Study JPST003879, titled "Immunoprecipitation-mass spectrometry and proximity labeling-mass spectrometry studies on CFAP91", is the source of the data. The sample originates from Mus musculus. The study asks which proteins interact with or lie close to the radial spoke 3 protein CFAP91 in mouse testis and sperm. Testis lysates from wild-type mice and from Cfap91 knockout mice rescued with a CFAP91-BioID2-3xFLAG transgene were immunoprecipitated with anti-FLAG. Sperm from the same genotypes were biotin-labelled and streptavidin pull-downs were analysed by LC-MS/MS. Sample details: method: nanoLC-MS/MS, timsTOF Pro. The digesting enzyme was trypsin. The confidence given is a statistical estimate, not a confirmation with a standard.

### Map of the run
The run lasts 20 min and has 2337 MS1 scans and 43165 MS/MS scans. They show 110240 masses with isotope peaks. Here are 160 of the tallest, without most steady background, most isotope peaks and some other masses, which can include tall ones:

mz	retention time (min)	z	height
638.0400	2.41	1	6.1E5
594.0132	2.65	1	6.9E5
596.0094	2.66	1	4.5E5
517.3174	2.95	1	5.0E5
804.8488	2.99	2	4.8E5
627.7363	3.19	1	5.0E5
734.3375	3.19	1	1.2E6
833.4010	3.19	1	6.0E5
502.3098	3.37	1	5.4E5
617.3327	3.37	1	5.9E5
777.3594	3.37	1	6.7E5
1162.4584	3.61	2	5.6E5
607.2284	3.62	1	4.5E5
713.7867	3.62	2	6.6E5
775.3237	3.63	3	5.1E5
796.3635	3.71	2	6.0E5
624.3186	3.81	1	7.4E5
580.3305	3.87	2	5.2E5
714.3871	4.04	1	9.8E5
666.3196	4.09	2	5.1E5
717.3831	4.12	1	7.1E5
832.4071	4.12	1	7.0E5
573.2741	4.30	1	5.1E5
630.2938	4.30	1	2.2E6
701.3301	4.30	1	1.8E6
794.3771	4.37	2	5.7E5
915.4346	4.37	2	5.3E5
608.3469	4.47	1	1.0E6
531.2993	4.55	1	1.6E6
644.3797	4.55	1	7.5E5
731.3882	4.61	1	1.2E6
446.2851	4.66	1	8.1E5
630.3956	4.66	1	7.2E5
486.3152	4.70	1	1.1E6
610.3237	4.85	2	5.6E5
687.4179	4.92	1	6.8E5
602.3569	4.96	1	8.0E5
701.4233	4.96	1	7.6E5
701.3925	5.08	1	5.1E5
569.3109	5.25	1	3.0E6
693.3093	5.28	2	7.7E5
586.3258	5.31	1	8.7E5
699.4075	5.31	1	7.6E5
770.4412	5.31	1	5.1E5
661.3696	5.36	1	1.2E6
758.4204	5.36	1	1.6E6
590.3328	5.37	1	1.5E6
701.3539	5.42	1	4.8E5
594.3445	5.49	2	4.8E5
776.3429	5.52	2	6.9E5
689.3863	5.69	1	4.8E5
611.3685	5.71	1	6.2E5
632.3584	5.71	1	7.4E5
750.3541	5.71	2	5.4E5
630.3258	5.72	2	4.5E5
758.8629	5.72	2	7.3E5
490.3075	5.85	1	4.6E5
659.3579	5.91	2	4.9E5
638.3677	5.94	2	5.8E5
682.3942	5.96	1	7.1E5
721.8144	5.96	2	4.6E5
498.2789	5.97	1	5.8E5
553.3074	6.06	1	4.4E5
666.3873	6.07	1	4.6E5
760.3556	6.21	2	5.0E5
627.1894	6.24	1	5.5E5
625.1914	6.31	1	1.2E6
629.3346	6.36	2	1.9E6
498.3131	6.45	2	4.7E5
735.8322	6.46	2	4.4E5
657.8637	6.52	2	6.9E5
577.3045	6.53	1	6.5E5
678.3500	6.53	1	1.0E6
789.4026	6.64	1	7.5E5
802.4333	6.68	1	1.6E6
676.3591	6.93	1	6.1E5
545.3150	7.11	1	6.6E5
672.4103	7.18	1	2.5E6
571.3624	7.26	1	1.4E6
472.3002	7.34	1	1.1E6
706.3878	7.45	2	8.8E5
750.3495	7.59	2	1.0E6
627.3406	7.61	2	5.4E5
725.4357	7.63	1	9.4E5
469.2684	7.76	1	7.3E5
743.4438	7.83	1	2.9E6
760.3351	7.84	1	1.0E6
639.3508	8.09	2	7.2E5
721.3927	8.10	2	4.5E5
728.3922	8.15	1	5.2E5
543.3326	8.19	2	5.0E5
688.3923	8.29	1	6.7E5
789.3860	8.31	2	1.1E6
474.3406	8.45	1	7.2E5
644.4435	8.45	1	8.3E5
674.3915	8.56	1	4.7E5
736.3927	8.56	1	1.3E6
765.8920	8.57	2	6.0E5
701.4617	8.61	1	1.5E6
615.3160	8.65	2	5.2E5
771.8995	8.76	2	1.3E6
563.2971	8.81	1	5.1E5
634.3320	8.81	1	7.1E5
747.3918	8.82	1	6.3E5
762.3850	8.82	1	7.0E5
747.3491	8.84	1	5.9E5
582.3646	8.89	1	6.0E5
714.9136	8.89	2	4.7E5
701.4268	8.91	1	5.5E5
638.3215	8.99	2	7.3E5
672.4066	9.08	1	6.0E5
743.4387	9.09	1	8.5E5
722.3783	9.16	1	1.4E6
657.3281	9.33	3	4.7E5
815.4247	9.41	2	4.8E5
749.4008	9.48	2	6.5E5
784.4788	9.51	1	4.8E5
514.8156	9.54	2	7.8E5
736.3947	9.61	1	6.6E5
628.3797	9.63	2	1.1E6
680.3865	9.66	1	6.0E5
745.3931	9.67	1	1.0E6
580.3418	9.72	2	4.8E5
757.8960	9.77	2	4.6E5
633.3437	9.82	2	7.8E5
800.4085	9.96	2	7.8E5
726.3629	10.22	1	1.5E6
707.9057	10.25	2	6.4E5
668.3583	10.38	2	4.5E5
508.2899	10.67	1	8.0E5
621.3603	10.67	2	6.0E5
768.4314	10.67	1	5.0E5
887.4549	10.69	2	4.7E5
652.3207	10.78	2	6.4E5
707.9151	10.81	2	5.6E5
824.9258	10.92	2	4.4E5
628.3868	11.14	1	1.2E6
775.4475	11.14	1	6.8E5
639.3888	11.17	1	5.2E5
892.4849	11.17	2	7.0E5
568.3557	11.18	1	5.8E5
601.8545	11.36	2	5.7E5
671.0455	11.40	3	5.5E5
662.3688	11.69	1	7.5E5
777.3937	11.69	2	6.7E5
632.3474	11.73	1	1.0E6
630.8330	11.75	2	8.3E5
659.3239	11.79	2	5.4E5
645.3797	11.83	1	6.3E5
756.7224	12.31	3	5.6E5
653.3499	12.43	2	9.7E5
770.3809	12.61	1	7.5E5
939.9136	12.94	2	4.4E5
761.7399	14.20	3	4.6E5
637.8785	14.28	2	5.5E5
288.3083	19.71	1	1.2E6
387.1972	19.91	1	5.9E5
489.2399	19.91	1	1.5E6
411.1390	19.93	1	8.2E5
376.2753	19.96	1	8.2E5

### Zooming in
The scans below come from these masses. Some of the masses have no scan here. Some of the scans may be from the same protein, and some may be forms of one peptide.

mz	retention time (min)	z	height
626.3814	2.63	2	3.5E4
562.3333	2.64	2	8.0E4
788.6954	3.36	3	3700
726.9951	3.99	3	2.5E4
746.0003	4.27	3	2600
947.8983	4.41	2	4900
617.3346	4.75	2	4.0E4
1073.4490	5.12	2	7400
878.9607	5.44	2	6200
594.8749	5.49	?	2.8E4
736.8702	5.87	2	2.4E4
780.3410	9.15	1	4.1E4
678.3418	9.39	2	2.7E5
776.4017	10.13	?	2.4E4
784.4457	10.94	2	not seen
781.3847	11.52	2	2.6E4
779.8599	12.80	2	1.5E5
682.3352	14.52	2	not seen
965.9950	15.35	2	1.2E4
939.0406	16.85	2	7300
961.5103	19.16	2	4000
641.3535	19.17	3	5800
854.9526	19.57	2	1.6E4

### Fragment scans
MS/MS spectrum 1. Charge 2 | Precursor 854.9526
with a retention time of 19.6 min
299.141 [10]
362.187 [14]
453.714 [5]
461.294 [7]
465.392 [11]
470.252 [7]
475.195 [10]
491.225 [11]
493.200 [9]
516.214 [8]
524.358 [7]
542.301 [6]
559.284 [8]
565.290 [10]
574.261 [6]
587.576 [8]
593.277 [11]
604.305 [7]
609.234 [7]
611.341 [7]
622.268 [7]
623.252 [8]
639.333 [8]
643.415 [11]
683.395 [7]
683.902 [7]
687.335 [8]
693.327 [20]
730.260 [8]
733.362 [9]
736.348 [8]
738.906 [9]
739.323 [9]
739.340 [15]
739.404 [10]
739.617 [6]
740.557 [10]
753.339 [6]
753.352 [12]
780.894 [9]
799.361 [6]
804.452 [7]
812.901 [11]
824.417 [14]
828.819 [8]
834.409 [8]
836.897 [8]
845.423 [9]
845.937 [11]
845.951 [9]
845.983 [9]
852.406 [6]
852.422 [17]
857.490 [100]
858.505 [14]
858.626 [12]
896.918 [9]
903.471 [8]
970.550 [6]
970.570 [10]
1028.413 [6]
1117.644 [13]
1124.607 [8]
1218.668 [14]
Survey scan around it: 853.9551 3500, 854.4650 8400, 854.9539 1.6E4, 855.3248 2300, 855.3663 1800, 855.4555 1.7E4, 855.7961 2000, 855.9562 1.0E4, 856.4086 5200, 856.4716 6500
Annotation: b5-H2O = 574.261, y13-H2O^2+ = 738.906, b6 = 739.323, y13-NH3^2+ = 739.404, a7 = 824.417, b7-H2O = 834.409, p-H2O^2+ = 845.951, b7 = 852.406, y8 = 857.490, y9 = 970.570, y10 = 1117.644, y11 = 1218.668
Candidate: VDFETFLPMLQAVAK, 90%

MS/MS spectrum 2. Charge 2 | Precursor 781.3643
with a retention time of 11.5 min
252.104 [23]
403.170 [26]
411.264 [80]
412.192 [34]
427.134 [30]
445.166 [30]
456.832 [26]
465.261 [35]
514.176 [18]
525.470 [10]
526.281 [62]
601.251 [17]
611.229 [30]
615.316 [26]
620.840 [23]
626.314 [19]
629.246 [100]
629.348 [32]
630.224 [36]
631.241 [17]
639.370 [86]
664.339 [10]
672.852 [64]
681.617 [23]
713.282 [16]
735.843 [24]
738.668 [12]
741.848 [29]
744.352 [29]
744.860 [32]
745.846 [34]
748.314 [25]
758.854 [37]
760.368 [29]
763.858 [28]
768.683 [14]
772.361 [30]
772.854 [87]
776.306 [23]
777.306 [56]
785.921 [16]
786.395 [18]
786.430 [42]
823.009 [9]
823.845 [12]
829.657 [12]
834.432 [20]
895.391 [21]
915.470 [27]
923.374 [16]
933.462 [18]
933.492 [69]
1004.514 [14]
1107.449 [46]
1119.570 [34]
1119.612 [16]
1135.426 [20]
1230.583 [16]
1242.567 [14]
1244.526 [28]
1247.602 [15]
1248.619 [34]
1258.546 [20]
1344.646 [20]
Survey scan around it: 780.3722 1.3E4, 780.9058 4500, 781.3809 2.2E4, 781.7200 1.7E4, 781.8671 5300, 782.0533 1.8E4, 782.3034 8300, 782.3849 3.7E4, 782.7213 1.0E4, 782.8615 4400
Annotation: y4 = 526.281, b5-H2O = 611.229, y10-H2O^2+ = 615.316, b5 = 629.246, a6 = 748.314, p-H2O^2+ = 772.361, p-NH3^2+ = 772.854, b6 = 776.306, y6 = 786.430, y7-H2O = 915.470, b7 = 923.374, y7 = 933.492, y8 = 1004.514, y10-NH3 = 1230.583, y10 = 1247.602, y11 = 1344.646
Candidate: (cam)-C(cam)PENAFFLDHVR, 85%

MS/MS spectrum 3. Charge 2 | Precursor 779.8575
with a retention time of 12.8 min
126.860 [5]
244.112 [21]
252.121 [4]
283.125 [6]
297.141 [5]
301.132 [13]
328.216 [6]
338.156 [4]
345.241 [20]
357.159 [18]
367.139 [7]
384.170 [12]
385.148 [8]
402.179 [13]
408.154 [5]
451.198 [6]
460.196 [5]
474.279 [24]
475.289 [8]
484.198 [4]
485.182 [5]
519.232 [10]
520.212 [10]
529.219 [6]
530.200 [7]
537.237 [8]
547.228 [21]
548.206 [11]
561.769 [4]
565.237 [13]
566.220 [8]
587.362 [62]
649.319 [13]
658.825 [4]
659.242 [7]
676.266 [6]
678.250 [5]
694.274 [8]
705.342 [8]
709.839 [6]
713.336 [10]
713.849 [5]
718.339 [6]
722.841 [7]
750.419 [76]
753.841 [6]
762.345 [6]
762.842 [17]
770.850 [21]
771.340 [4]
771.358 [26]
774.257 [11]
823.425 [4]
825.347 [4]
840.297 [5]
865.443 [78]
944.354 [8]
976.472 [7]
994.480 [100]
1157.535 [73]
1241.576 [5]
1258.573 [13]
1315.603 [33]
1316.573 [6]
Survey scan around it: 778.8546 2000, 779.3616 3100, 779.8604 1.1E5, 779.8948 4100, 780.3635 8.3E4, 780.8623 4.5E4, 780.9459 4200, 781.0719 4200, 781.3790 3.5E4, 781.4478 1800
Annotation: b5-NH3 = 548.206, y5 = 587.362, y11-H2O^2+ = 649.319, b6-H2O = 676.266, b6 = 694.274, y12-H2O^2+ = 713.336, y6 = 750.419, p-H2O^2+ = 770.850, p-NH3^2+ = 771.340, p-H2O^2+ 13C = 771.358, y7 = 865.443, y8-H2O = 976.472, y8 = 994.480, y9 = 1157.535, y10-NH3 = 1241.576, y10 = 1258.573, y11 = 1315.603
Candidate: DQGTYEDYLEGLR, 99%

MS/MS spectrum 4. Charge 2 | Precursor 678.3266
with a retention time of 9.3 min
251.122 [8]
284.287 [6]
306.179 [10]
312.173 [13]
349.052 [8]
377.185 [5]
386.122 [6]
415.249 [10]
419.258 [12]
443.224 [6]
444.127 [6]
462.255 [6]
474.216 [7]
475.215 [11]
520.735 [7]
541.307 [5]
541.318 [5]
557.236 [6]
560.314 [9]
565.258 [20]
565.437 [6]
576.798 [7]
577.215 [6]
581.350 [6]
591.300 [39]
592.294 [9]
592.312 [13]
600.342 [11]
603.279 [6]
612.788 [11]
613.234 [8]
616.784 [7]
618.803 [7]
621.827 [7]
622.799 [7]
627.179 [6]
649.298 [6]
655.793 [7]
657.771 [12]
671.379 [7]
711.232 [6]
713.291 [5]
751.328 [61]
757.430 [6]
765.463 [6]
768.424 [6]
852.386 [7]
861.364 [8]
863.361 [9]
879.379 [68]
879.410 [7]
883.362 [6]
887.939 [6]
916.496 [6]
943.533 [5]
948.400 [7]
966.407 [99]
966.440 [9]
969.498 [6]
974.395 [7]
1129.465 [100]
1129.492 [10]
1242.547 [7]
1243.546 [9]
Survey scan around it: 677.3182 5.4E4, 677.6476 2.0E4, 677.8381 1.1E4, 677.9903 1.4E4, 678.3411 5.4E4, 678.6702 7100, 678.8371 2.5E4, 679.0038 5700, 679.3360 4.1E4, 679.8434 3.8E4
Annotation: y5 = 591.300, y10-H2O^2+ = 612.788, y6 = 751.328, y7-H2O = 861.364, y7 = 879.379, y8-H2O = 948.400, y8 = 966.407, y9 = 1129.465, y10 = 1242.547, y10 13C = 1243.546
Candidate: ILYSQC(cam)GDLMR, 99%

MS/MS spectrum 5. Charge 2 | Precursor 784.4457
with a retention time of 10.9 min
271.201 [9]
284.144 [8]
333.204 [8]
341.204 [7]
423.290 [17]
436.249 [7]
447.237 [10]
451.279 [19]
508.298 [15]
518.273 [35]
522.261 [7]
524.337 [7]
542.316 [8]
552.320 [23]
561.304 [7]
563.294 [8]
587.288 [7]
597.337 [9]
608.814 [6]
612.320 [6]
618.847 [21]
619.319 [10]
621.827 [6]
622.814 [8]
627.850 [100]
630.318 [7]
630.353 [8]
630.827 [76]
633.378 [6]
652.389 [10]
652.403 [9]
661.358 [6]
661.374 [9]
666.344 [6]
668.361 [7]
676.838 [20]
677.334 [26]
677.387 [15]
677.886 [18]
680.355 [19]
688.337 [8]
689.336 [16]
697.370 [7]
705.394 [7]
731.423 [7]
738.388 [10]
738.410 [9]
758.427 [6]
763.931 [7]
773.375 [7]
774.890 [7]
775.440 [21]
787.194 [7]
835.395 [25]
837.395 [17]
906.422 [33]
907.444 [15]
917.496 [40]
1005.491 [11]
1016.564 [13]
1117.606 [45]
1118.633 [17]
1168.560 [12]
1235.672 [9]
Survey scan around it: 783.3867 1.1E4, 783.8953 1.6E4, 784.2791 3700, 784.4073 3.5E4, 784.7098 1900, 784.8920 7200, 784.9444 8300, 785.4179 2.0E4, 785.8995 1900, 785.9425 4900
Annotation: b5 = 552.320, y5 = 561.304, y12-H2O^2+ = 618.847, y12-NH3^2+ = 619.319, y12^2+ = 627.850, b6-H2O = 633.378, y13-H2O^2+ = 668.361, y13^2+ = 677.387, y13^2+ 13C = 677.886, b7 = 738.410, p-H2O^2+ = 775.440, y9 = 917.496, y10 = 1016.564, y11 = 1117.606
Candidate: TLVHTVSVAVIDGTR, 99%

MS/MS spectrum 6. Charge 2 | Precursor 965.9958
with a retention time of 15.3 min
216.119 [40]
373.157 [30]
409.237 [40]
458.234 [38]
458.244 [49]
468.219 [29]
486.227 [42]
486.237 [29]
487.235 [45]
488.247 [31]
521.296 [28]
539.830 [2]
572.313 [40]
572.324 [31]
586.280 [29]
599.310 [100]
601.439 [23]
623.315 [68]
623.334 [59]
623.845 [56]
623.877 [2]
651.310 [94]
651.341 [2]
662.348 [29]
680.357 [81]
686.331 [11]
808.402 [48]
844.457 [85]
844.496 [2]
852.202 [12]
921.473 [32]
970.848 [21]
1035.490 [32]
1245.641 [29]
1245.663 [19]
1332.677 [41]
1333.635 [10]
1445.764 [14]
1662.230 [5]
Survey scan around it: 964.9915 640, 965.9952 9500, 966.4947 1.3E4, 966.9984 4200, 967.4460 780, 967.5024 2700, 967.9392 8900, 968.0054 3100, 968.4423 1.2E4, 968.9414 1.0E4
Annotation: b4 = 486.227, b5 = 599.310, y11^2+ = 623.334, b6 = 686.331, y7 = 808.402, y15^2+ = 844.457, y8 = 921.473, y11 = 1245.663, y12 = 1332.677, y13 = 1445.764
Candidate: (cam)-GEELLSPLNLEQAAYAR, 35%

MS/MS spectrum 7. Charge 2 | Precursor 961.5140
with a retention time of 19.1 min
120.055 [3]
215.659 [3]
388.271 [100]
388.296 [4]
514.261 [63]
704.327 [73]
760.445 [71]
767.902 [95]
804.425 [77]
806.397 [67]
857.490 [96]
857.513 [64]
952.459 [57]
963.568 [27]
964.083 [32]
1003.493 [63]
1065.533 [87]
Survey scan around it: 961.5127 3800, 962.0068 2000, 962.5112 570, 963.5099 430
Annotation: b5 = 704.327, y7 = 760.445, b12^2+ = 767.902, y8 = 857.490, b7 = 952.459, b8 = 1065.533
Candidate: (cam)-RVDFETFLPMLQAVAK, 20%; RVD(cam)FETFLPMLQAVAK, 5%; RVDFE(cam)TFLPMLQAVAK, 5%
The site of the modification is ambiguous.

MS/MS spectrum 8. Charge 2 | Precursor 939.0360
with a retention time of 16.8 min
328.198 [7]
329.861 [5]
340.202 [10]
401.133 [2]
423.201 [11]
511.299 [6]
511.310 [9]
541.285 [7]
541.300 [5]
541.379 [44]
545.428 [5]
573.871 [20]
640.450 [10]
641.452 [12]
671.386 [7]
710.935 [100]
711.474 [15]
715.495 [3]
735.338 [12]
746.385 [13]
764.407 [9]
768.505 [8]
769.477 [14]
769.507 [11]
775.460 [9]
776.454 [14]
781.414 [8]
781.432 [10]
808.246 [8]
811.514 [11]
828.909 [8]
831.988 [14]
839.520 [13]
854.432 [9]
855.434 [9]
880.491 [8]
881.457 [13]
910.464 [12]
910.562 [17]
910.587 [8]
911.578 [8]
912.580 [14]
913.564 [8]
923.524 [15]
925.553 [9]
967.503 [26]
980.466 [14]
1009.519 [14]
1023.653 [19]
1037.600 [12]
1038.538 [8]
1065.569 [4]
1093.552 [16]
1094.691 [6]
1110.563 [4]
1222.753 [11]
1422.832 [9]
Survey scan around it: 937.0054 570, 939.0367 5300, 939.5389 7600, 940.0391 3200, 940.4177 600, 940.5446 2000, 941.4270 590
Annotation: y5 = 541.379, y6 = 640.450, y15^2+ = 710.935, y7 = 711.474, y8 = 768.505, y16^2+ = 775.460, y17^2+ = 831.988, y9 = 839.520, b8 = 854.432, b8 13C = 855.434, y10 = 910.562, b9 = 967.503, y11 = 1023.653, b10 = 1038.538, y12 = 1094.691, y13 = 1222.753
Candidate: DVLEPTQALAAGAVPILAK, 99%

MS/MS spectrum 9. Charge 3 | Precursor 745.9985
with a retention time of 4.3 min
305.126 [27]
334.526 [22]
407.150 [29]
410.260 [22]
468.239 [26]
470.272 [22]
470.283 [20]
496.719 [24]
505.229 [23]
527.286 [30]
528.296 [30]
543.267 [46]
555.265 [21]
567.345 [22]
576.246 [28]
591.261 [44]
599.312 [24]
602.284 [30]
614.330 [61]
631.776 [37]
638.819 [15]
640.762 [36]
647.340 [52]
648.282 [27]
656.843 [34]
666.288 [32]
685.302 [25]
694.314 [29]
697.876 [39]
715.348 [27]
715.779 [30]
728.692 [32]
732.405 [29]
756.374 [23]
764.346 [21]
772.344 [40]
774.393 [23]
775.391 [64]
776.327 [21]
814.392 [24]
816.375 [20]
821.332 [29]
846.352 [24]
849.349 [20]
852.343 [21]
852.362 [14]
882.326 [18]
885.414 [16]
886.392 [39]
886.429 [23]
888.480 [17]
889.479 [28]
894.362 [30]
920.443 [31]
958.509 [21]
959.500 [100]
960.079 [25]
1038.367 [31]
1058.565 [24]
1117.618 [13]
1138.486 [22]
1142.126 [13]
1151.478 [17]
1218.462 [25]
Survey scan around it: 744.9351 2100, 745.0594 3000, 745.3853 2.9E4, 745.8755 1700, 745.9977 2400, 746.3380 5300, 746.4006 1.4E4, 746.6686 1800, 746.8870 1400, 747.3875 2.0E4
Annotation: y4 = 470.272, y5 = 527.286, y11^2+ = 543.267, b11^2+ = 576.246, y6 = 614.330, b12^2+ = 640.762, b15^2+ = 776.327, y8 = 814.392, b17-H2O^2+ = 846.352, y9 = 885.414, b8 = 894.362, b11 = 1151.478
Candidate: (cam)-NQEAGHEAAGEEAAEASGPPEK, 25%; NQEAGH(cam)EAAGEEAAEASGPPEK, 5%
The site of the modification is ambiguous.

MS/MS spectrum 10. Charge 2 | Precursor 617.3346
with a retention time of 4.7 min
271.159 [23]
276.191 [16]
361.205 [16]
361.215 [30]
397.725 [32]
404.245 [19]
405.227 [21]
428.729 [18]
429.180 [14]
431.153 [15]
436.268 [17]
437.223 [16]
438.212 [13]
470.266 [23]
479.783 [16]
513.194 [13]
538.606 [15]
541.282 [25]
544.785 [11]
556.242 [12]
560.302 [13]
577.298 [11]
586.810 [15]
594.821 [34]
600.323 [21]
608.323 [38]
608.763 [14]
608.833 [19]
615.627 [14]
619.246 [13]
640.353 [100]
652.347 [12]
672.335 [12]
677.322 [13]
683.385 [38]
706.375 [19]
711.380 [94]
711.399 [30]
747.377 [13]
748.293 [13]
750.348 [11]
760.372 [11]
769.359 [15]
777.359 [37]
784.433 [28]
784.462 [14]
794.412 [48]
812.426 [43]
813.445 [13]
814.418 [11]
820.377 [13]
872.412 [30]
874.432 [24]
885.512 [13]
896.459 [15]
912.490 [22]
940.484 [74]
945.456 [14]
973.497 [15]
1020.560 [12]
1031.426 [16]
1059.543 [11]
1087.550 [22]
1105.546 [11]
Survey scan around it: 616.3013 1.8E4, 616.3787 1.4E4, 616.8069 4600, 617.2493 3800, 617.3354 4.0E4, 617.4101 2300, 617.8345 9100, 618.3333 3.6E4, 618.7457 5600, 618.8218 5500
Annotation: y7^2+ = 397.725, b4 = 541.282, y5-NH3 = 577.298, p-H2O^2+ = 608.323, b5 = 640.353, a6 = 683.385, b6 = 711.380, a7 = 784.433, b7-H2O = 794.412, b7 = 812.426, a8 = 912.490, b8 = 940.484, y9-H2O = 1059.543, b9 = 1087.550
Candidate: RPE(cam)TVATQFK, 40%

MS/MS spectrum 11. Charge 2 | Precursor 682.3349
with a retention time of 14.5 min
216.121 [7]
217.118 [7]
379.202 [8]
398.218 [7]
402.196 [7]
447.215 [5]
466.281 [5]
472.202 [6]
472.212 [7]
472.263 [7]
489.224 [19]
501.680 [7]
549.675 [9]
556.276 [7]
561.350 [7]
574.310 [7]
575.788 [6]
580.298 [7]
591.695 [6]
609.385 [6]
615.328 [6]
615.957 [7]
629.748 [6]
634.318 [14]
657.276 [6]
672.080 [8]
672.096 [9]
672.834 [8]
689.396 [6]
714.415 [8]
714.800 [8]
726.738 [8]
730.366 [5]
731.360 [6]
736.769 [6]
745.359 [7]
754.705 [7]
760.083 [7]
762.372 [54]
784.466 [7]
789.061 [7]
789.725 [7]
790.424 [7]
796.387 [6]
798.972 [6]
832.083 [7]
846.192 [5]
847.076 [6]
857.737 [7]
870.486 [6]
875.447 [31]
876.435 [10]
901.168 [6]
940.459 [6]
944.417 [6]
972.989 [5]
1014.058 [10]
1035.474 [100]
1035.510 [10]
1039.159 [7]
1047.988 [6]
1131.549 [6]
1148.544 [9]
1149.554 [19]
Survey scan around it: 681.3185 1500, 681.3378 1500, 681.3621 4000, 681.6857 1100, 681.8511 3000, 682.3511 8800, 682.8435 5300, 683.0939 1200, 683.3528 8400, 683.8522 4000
Annotation: y4 = 634.318, b6 = 730.366, y5 = 762.372, y6 = 875.447, y7 = 1035.474, y8-NH3 = 1131.549, y8 = 1148.544
Candidate: (cam)-SAIC(cam)IQSWWR, 65%

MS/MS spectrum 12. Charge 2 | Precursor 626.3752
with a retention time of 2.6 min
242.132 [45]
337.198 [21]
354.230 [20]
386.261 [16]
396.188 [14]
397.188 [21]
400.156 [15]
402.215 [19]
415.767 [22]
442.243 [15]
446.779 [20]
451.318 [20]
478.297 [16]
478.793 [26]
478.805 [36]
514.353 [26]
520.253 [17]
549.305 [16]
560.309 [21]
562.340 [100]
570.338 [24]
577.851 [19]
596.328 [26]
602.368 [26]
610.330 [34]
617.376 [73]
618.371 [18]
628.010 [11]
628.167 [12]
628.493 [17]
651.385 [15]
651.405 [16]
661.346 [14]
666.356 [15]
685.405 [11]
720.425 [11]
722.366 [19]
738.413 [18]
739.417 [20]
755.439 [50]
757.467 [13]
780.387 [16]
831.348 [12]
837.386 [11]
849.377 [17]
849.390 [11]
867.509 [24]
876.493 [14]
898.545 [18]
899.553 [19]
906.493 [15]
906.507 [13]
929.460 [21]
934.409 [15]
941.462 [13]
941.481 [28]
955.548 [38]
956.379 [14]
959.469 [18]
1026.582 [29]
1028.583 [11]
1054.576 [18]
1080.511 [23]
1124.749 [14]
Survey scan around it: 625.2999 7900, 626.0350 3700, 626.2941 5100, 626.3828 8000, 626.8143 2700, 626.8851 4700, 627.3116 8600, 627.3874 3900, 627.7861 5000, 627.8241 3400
Annotation: p-H2O^2+ = 617.376, b7 = 651.385, b8 = 738.413, y9 = 898.545, y9 13C = 899.553, y10 = 955.548, y11 = 1026.582
Candidate: KPAGPSISKPAAK, 85%

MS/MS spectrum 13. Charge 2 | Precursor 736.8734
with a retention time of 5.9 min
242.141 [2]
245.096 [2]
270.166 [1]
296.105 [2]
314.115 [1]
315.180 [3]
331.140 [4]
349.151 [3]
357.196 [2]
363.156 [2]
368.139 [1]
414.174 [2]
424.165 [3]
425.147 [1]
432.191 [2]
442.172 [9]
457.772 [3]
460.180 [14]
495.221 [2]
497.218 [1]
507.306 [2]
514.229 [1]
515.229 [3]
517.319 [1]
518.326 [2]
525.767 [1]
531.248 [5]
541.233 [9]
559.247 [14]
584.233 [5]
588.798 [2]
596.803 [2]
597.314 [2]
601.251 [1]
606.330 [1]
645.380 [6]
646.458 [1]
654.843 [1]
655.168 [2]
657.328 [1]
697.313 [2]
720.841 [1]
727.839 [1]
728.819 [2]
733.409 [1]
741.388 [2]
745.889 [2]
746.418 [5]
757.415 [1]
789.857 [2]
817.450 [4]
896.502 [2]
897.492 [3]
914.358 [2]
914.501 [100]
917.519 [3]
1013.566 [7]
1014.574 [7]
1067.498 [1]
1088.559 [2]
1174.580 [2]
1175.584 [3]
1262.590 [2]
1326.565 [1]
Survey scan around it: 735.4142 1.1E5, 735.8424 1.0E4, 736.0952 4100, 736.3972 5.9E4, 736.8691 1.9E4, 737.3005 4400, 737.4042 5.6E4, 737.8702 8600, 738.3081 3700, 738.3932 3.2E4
Annotation: y4 = 517.319, b5-H2O = 541.233, b5 = 559.247, y11-NH3^2+ = 606.330, y5 = 645.380, y6 = 746.418, y7 = 817.450, y8-H2O = 896.502, y8-NH3 = 897.492, y8 = 914.501, y9 = 1013.566, y9 13C = 1014.574
Candidate: EDSQVPATQTLQR, 99%

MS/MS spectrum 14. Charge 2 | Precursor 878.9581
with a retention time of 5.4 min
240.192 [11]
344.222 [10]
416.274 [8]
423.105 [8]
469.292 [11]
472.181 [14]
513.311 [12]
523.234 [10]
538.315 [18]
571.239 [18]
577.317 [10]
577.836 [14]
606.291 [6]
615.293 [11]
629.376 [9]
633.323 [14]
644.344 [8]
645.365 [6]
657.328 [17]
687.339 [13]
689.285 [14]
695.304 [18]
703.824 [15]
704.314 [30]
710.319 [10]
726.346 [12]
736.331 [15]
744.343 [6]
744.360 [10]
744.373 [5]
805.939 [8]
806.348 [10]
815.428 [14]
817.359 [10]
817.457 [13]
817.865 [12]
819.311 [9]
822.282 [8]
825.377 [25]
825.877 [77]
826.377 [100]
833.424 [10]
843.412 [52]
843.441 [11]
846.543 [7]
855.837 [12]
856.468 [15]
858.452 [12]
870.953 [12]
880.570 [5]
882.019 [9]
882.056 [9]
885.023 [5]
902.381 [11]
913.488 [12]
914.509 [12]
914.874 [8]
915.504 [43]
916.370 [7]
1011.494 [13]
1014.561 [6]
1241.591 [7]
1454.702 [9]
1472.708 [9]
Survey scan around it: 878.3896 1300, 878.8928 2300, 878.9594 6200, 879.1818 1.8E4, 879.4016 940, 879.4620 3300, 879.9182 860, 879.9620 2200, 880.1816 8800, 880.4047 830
Annotation: y5 = 645.365, b6-H2O = 726.346, b6 = 744.360, a7 = 815.428, y7 = 817.457, b7 = 843.412, y8 = 914.509, b9 = 1011.494, y13-H2O = 1454.702, y13 = 1472.708
Candidate: (cam)-VKEDSQVPATQTLQR, 20%; VK(cam)EDSQVPATQTLQR, 10%
The site of the modification is ambiguous.

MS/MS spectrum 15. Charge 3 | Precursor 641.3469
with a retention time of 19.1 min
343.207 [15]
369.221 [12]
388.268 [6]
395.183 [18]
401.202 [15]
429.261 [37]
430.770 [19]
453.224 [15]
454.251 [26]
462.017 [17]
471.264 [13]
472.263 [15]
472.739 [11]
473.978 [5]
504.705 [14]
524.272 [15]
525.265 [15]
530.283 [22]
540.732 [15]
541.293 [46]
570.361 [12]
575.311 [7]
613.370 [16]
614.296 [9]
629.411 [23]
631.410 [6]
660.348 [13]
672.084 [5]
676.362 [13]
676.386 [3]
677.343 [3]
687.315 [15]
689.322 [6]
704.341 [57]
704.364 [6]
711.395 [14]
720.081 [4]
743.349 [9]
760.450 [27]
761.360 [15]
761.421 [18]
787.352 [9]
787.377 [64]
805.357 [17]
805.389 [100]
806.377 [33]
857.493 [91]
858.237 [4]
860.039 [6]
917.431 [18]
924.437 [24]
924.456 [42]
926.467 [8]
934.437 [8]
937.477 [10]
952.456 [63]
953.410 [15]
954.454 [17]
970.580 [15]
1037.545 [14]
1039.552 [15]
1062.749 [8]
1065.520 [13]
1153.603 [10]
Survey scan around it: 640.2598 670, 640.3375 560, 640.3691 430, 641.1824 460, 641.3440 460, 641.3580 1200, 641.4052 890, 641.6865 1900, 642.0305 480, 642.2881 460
Annotation: b8-H2O^2+ = 524.272, b5-NH3 = 687.315, b5 = 704.341, y7 = 760.450, b6-H2O = 787.377, b6 = 805.389, y8 = 857.493, a7 = 924.456, b7-H2O = 934.437, b7 = 952.456, y9 = 970.580
Candidate: (cam)-RVDFETFLPMLQAVAK, 35%

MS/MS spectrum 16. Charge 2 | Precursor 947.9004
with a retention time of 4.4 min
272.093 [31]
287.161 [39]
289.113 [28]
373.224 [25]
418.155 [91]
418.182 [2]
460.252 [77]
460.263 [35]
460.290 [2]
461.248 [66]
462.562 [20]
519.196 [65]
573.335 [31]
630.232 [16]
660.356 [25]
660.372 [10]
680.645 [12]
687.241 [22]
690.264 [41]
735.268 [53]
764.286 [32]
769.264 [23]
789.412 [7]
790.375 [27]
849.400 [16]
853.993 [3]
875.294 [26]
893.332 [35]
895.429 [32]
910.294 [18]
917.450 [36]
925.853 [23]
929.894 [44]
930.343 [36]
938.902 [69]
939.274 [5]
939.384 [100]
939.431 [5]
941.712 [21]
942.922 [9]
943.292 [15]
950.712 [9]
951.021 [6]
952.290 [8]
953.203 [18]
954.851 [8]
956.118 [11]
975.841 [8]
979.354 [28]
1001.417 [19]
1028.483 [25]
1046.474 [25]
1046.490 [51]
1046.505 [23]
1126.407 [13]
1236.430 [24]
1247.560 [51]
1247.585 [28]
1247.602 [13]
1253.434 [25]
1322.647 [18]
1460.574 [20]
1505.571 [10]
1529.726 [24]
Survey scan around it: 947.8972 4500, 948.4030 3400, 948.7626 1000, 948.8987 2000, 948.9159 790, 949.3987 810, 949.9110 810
Annotation: y4 = 460.252, b4 = 519.196, y5 = 573.335, b5-H2O = 630.232, y6 = 660.356, b6 = 735.268, y8 = 917.450, p-H2O^2+ = 938.902, p-NH3^2+ = 939.384, y9-H2O = 1028.483, y9 = 1046.505, y11 = 1247.585, b13-NH3 = 1505.571
Candidate: C(cam)QETESNEEQSISPEK, 90%

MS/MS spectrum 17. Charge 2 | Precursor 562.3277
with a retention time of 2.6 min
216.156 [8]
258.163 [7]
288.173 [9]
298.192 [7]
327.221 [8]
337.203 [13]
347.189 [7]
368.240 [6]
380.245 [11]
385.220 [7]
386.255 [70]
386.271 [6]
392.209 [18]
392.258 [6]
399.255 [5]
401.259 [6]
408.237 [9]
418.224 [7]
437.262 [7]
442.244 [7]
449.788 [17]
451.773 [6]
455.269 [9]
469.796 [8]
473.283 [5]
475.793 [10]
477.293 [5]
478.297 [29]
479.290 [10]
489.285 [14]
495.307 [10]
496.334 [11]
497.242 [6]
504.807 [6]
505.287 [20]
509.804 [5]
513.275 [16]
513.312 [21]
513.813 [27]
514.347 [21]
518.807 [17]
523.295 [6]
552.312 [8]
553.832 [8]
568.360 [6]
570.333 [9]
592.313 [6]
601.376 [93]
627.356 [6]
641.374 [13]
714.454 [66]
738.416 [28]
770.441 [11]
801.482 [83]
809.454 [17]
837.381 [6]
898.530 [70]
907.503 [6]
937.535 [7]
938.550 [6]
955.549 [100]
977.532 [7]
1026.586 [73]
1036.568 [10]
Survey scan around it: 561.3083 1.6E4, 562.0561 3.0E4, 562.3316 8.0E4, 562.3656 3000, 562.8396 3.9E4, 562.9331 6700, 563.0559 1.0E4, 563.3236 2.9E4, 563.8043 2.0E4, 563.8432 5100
Compared with scan 12, the neutral mass is about 128.09 Da lighter. The peaks in common include that scan's y9, y10 and y11. Shifted by that mass: that scan's b7 to 523.295 (b6 here).
Annotation: y11-NH3^2+ = 505.287, b6 = 523.295, b7-H2O = 592.313, y6 = 601.376, y7 = 714.454, b8 = 738.416, y8 = 801.482, y9 = 898.530, y10-H2O = 937.535, y10 = 955.549, b11 = 977.532, y11 = 1026.586
Candidate: PAGPSISKPAAK, 99%

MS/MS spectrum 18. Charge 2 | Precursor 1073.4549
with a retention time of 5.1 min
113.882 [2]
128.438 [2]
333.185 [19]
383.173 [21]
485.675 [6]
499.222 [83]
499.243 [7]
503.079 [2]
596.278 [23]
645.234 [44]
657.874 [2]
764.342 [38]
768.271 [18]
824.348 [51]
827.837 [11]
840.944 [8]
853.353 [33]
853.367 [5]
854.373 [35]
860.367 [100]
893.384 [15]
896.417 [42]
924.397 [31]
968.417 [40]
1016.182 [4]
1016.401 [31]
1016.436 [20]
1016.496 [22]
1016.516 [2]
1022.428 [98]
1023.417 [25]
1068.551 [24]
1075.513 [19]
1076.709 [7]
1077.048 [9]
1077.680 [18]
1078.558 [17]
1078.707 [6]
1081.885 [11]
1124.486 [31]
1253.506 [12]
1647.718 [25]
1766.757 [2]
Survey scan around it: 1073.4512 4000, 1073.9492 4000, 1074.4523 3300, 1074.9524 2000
Annotation: b5 = 499.222, b6 = 596.278, y8 = 764.342, y16^2+ = 824.348, b8 = 853.367, y9 = 893.384, a9 = 896.417, b9 = 924.397, y20^2+ = 1016.436, y10 = 1022.428, b11 = 1124.486, b12 = 1253.506, y16 = 1647.718
Candidate: (cam)-GPSEAPQEAEAEEGATSDGEK, 40%

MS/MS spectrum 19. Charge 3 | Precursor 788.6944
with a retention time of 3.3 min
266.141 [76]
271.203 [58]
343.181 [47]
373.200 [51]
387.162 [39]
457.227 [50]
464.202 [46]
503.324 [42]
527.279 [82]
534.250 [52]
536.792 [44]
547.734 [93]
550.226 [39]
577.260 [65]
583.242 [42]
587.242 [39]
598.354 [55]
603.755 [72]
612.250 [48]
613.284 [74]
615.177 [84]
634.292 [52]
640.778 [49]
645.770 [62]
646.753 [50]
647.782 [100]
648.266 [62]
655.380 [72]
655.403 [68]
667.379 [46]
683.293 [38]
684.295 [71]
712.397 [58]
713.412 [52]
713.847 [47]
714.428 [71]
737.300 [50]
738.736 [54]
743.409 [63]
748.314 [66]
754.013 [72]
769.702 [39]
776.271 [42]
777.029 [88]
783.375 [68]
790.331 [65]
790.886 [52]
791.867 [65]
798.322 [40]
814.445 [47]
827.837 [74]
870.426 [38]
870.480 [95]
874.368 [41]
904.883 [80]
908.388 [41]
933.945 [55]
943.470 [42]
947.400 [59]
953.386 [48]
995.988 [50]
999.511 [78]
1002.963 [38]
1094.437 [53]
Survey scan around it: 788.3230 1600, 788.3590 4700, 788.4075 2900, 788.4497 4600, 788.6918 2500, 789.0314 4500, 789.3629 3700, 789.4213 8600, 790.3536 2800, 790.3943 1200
Annotation: b11^2+ = 547.734, b12^2+ = 612.250, y5 = 655.380, b14^2+ = 683.293, y6 = 712.397, b7-H2O = 748.314, y16-H2O^2+ = 790.886, y8 = 870.480, b9 = 908.388, b10-H2O = 947.400, y9 = 999.511, b11 = 1094.437
Candidate: NQEAGHEAAGEEAAEASGPPE(cam)KK, 20%; NQEAGHEAAGEEAAEASGPPEK(cam)K, 15%
The site of the modification is ambiguous.

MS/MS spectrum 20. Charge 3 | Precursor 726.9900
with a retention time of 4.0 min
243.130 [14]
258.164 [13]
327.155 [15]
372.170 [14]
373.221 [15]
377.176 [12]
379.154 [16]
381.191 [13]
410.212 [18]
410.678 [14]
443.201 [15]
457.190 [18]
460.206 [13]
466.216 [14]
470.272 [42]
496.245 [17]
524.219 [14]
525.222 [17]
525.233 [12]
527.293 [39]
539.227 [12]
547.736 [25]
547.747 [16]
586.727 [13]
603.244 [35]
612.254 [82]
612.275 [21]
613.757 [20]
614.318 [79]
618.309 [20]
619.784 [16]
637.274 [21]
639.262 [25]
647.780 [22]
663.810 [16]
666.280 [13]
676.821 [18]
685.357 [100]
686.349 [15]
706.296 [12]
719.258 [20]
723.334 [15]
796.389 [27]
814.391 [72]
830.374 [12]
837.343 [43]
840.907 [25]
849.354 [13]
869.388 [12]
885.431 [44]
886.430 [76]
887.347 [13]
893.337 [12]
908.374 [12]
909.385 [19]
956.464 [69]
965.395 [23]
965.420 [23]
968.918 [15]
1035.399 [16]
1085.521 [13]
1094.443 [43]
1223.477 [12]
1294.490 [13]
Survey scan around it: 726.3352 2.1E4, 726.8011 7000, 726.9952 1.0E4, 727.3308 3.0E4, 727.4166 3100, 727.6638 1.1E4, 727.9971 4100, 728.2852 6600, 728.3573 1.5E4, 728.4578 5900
Annotation: b11^2+ = 547.736, b12-H2O^2+ = 603.244, b12^2+ = 612.254, y6 = 614.318, b6 = 637.274, b13-NH3^2+ = 639.262, b13^2+ = 647.780, y7 = 685.357, y8-H2O = 796.389, y8 = 814.391, b8 = 837.343, y9 = 885.431, b9 = 908.374, y10 = 956.464, b10 = 965.395, y20^2+ = 968.918, y11 = 1085.521, b11 = 1094.443, b12 = 1223.477
Candidate: NQEAGHEAAGEEAAEASGPPEK, 99%

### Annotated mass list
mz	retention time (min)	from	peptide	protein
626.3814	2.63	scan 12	KPAGPSISKPAAK	Myl6b
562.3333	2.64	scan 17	PAGPSISKPAAK	Myl6b
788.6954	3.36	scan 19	NQEAGHEAAGEEAAEASGPPE(cam)KK (only a guess)	Lyar, if the peptide is right
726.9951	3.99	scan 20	NQEAGHEAAGEEAAEASGPPEK	Lyar
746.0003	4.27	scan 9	(cam)-NQEAGHEAAGEEAAEASGPPEK (only a guess)	Lyar, if the peptide is right
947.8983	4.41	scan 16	C(cam)QETESNEEQSISPEK	Akap12
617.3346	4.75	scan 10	RPE(cam)TVATQFK (only a guess)	Myo1c, if the peptide is right
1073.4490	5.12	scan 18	(cam)-GPSEAPQEAEAEEGATSDGEK (only a guess)	Akap12, if the peptide is right
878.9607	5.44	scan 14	(cam)-VKEDSQVPATQTLQR (only a guess)	Akap12, if the peptide is right
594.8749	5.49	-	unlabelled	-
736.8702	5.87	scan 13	EDSQVPATQTLQR	Akap12
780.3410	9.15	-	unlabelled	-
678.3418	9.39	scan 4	ILYSQC(cam)GDLMR	Myl6b
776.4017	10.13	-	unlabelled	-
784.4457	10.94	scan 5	TLVHTVSVAVIDGTR	Akap12
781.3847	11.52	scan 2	(cam)-C(cam)PENAFFLDHVR	Myo1c
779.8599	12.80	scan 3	DQGTYEDYLEGLR	Myl6b
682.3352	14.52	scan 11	(cam)-SAIC(cam)IQSWWR (uncertain)	Myo1c, if the peptide is right
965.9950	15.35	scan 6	(cam)-GEELLSPLNLEQAAYAR (only a guess)	Myo1c, if the peptide is right
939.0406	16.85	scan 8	DVLEPTQALAAGAVPILAK	Akap12
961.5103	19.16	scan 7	(cam)-RVDFETFLPMLQAVAK (only a guess)	Myl6b, if the peptide is right
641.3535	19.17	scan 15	(cam)-RVDFETFLPMLQAVAK (only a guess)	Myl6b, if the peptide is right
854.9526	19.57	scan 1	VDFETFLPMLQAVAK	Myl6b

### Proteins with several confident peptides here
- Scans 1, 3, 4, 12 and 17: 5 peptides of Myosin light chain 6B (Myl6b, Q8CI43). These scans cover residues 11-23, 83-93, 121-135 and 138-150 of its 207 residues. Scans 7 and 15 may belong here too.
- Scans 5, 8, 13 and 16: 4 peptides of A-kinase anchor protein 12 (Akap12, Q9WTQ5). These scans cover residues 867-881, 1031-1043, 1208-1226 and 1280-1295 of its 1684 residues. Scans 14 and 18 may belong here too.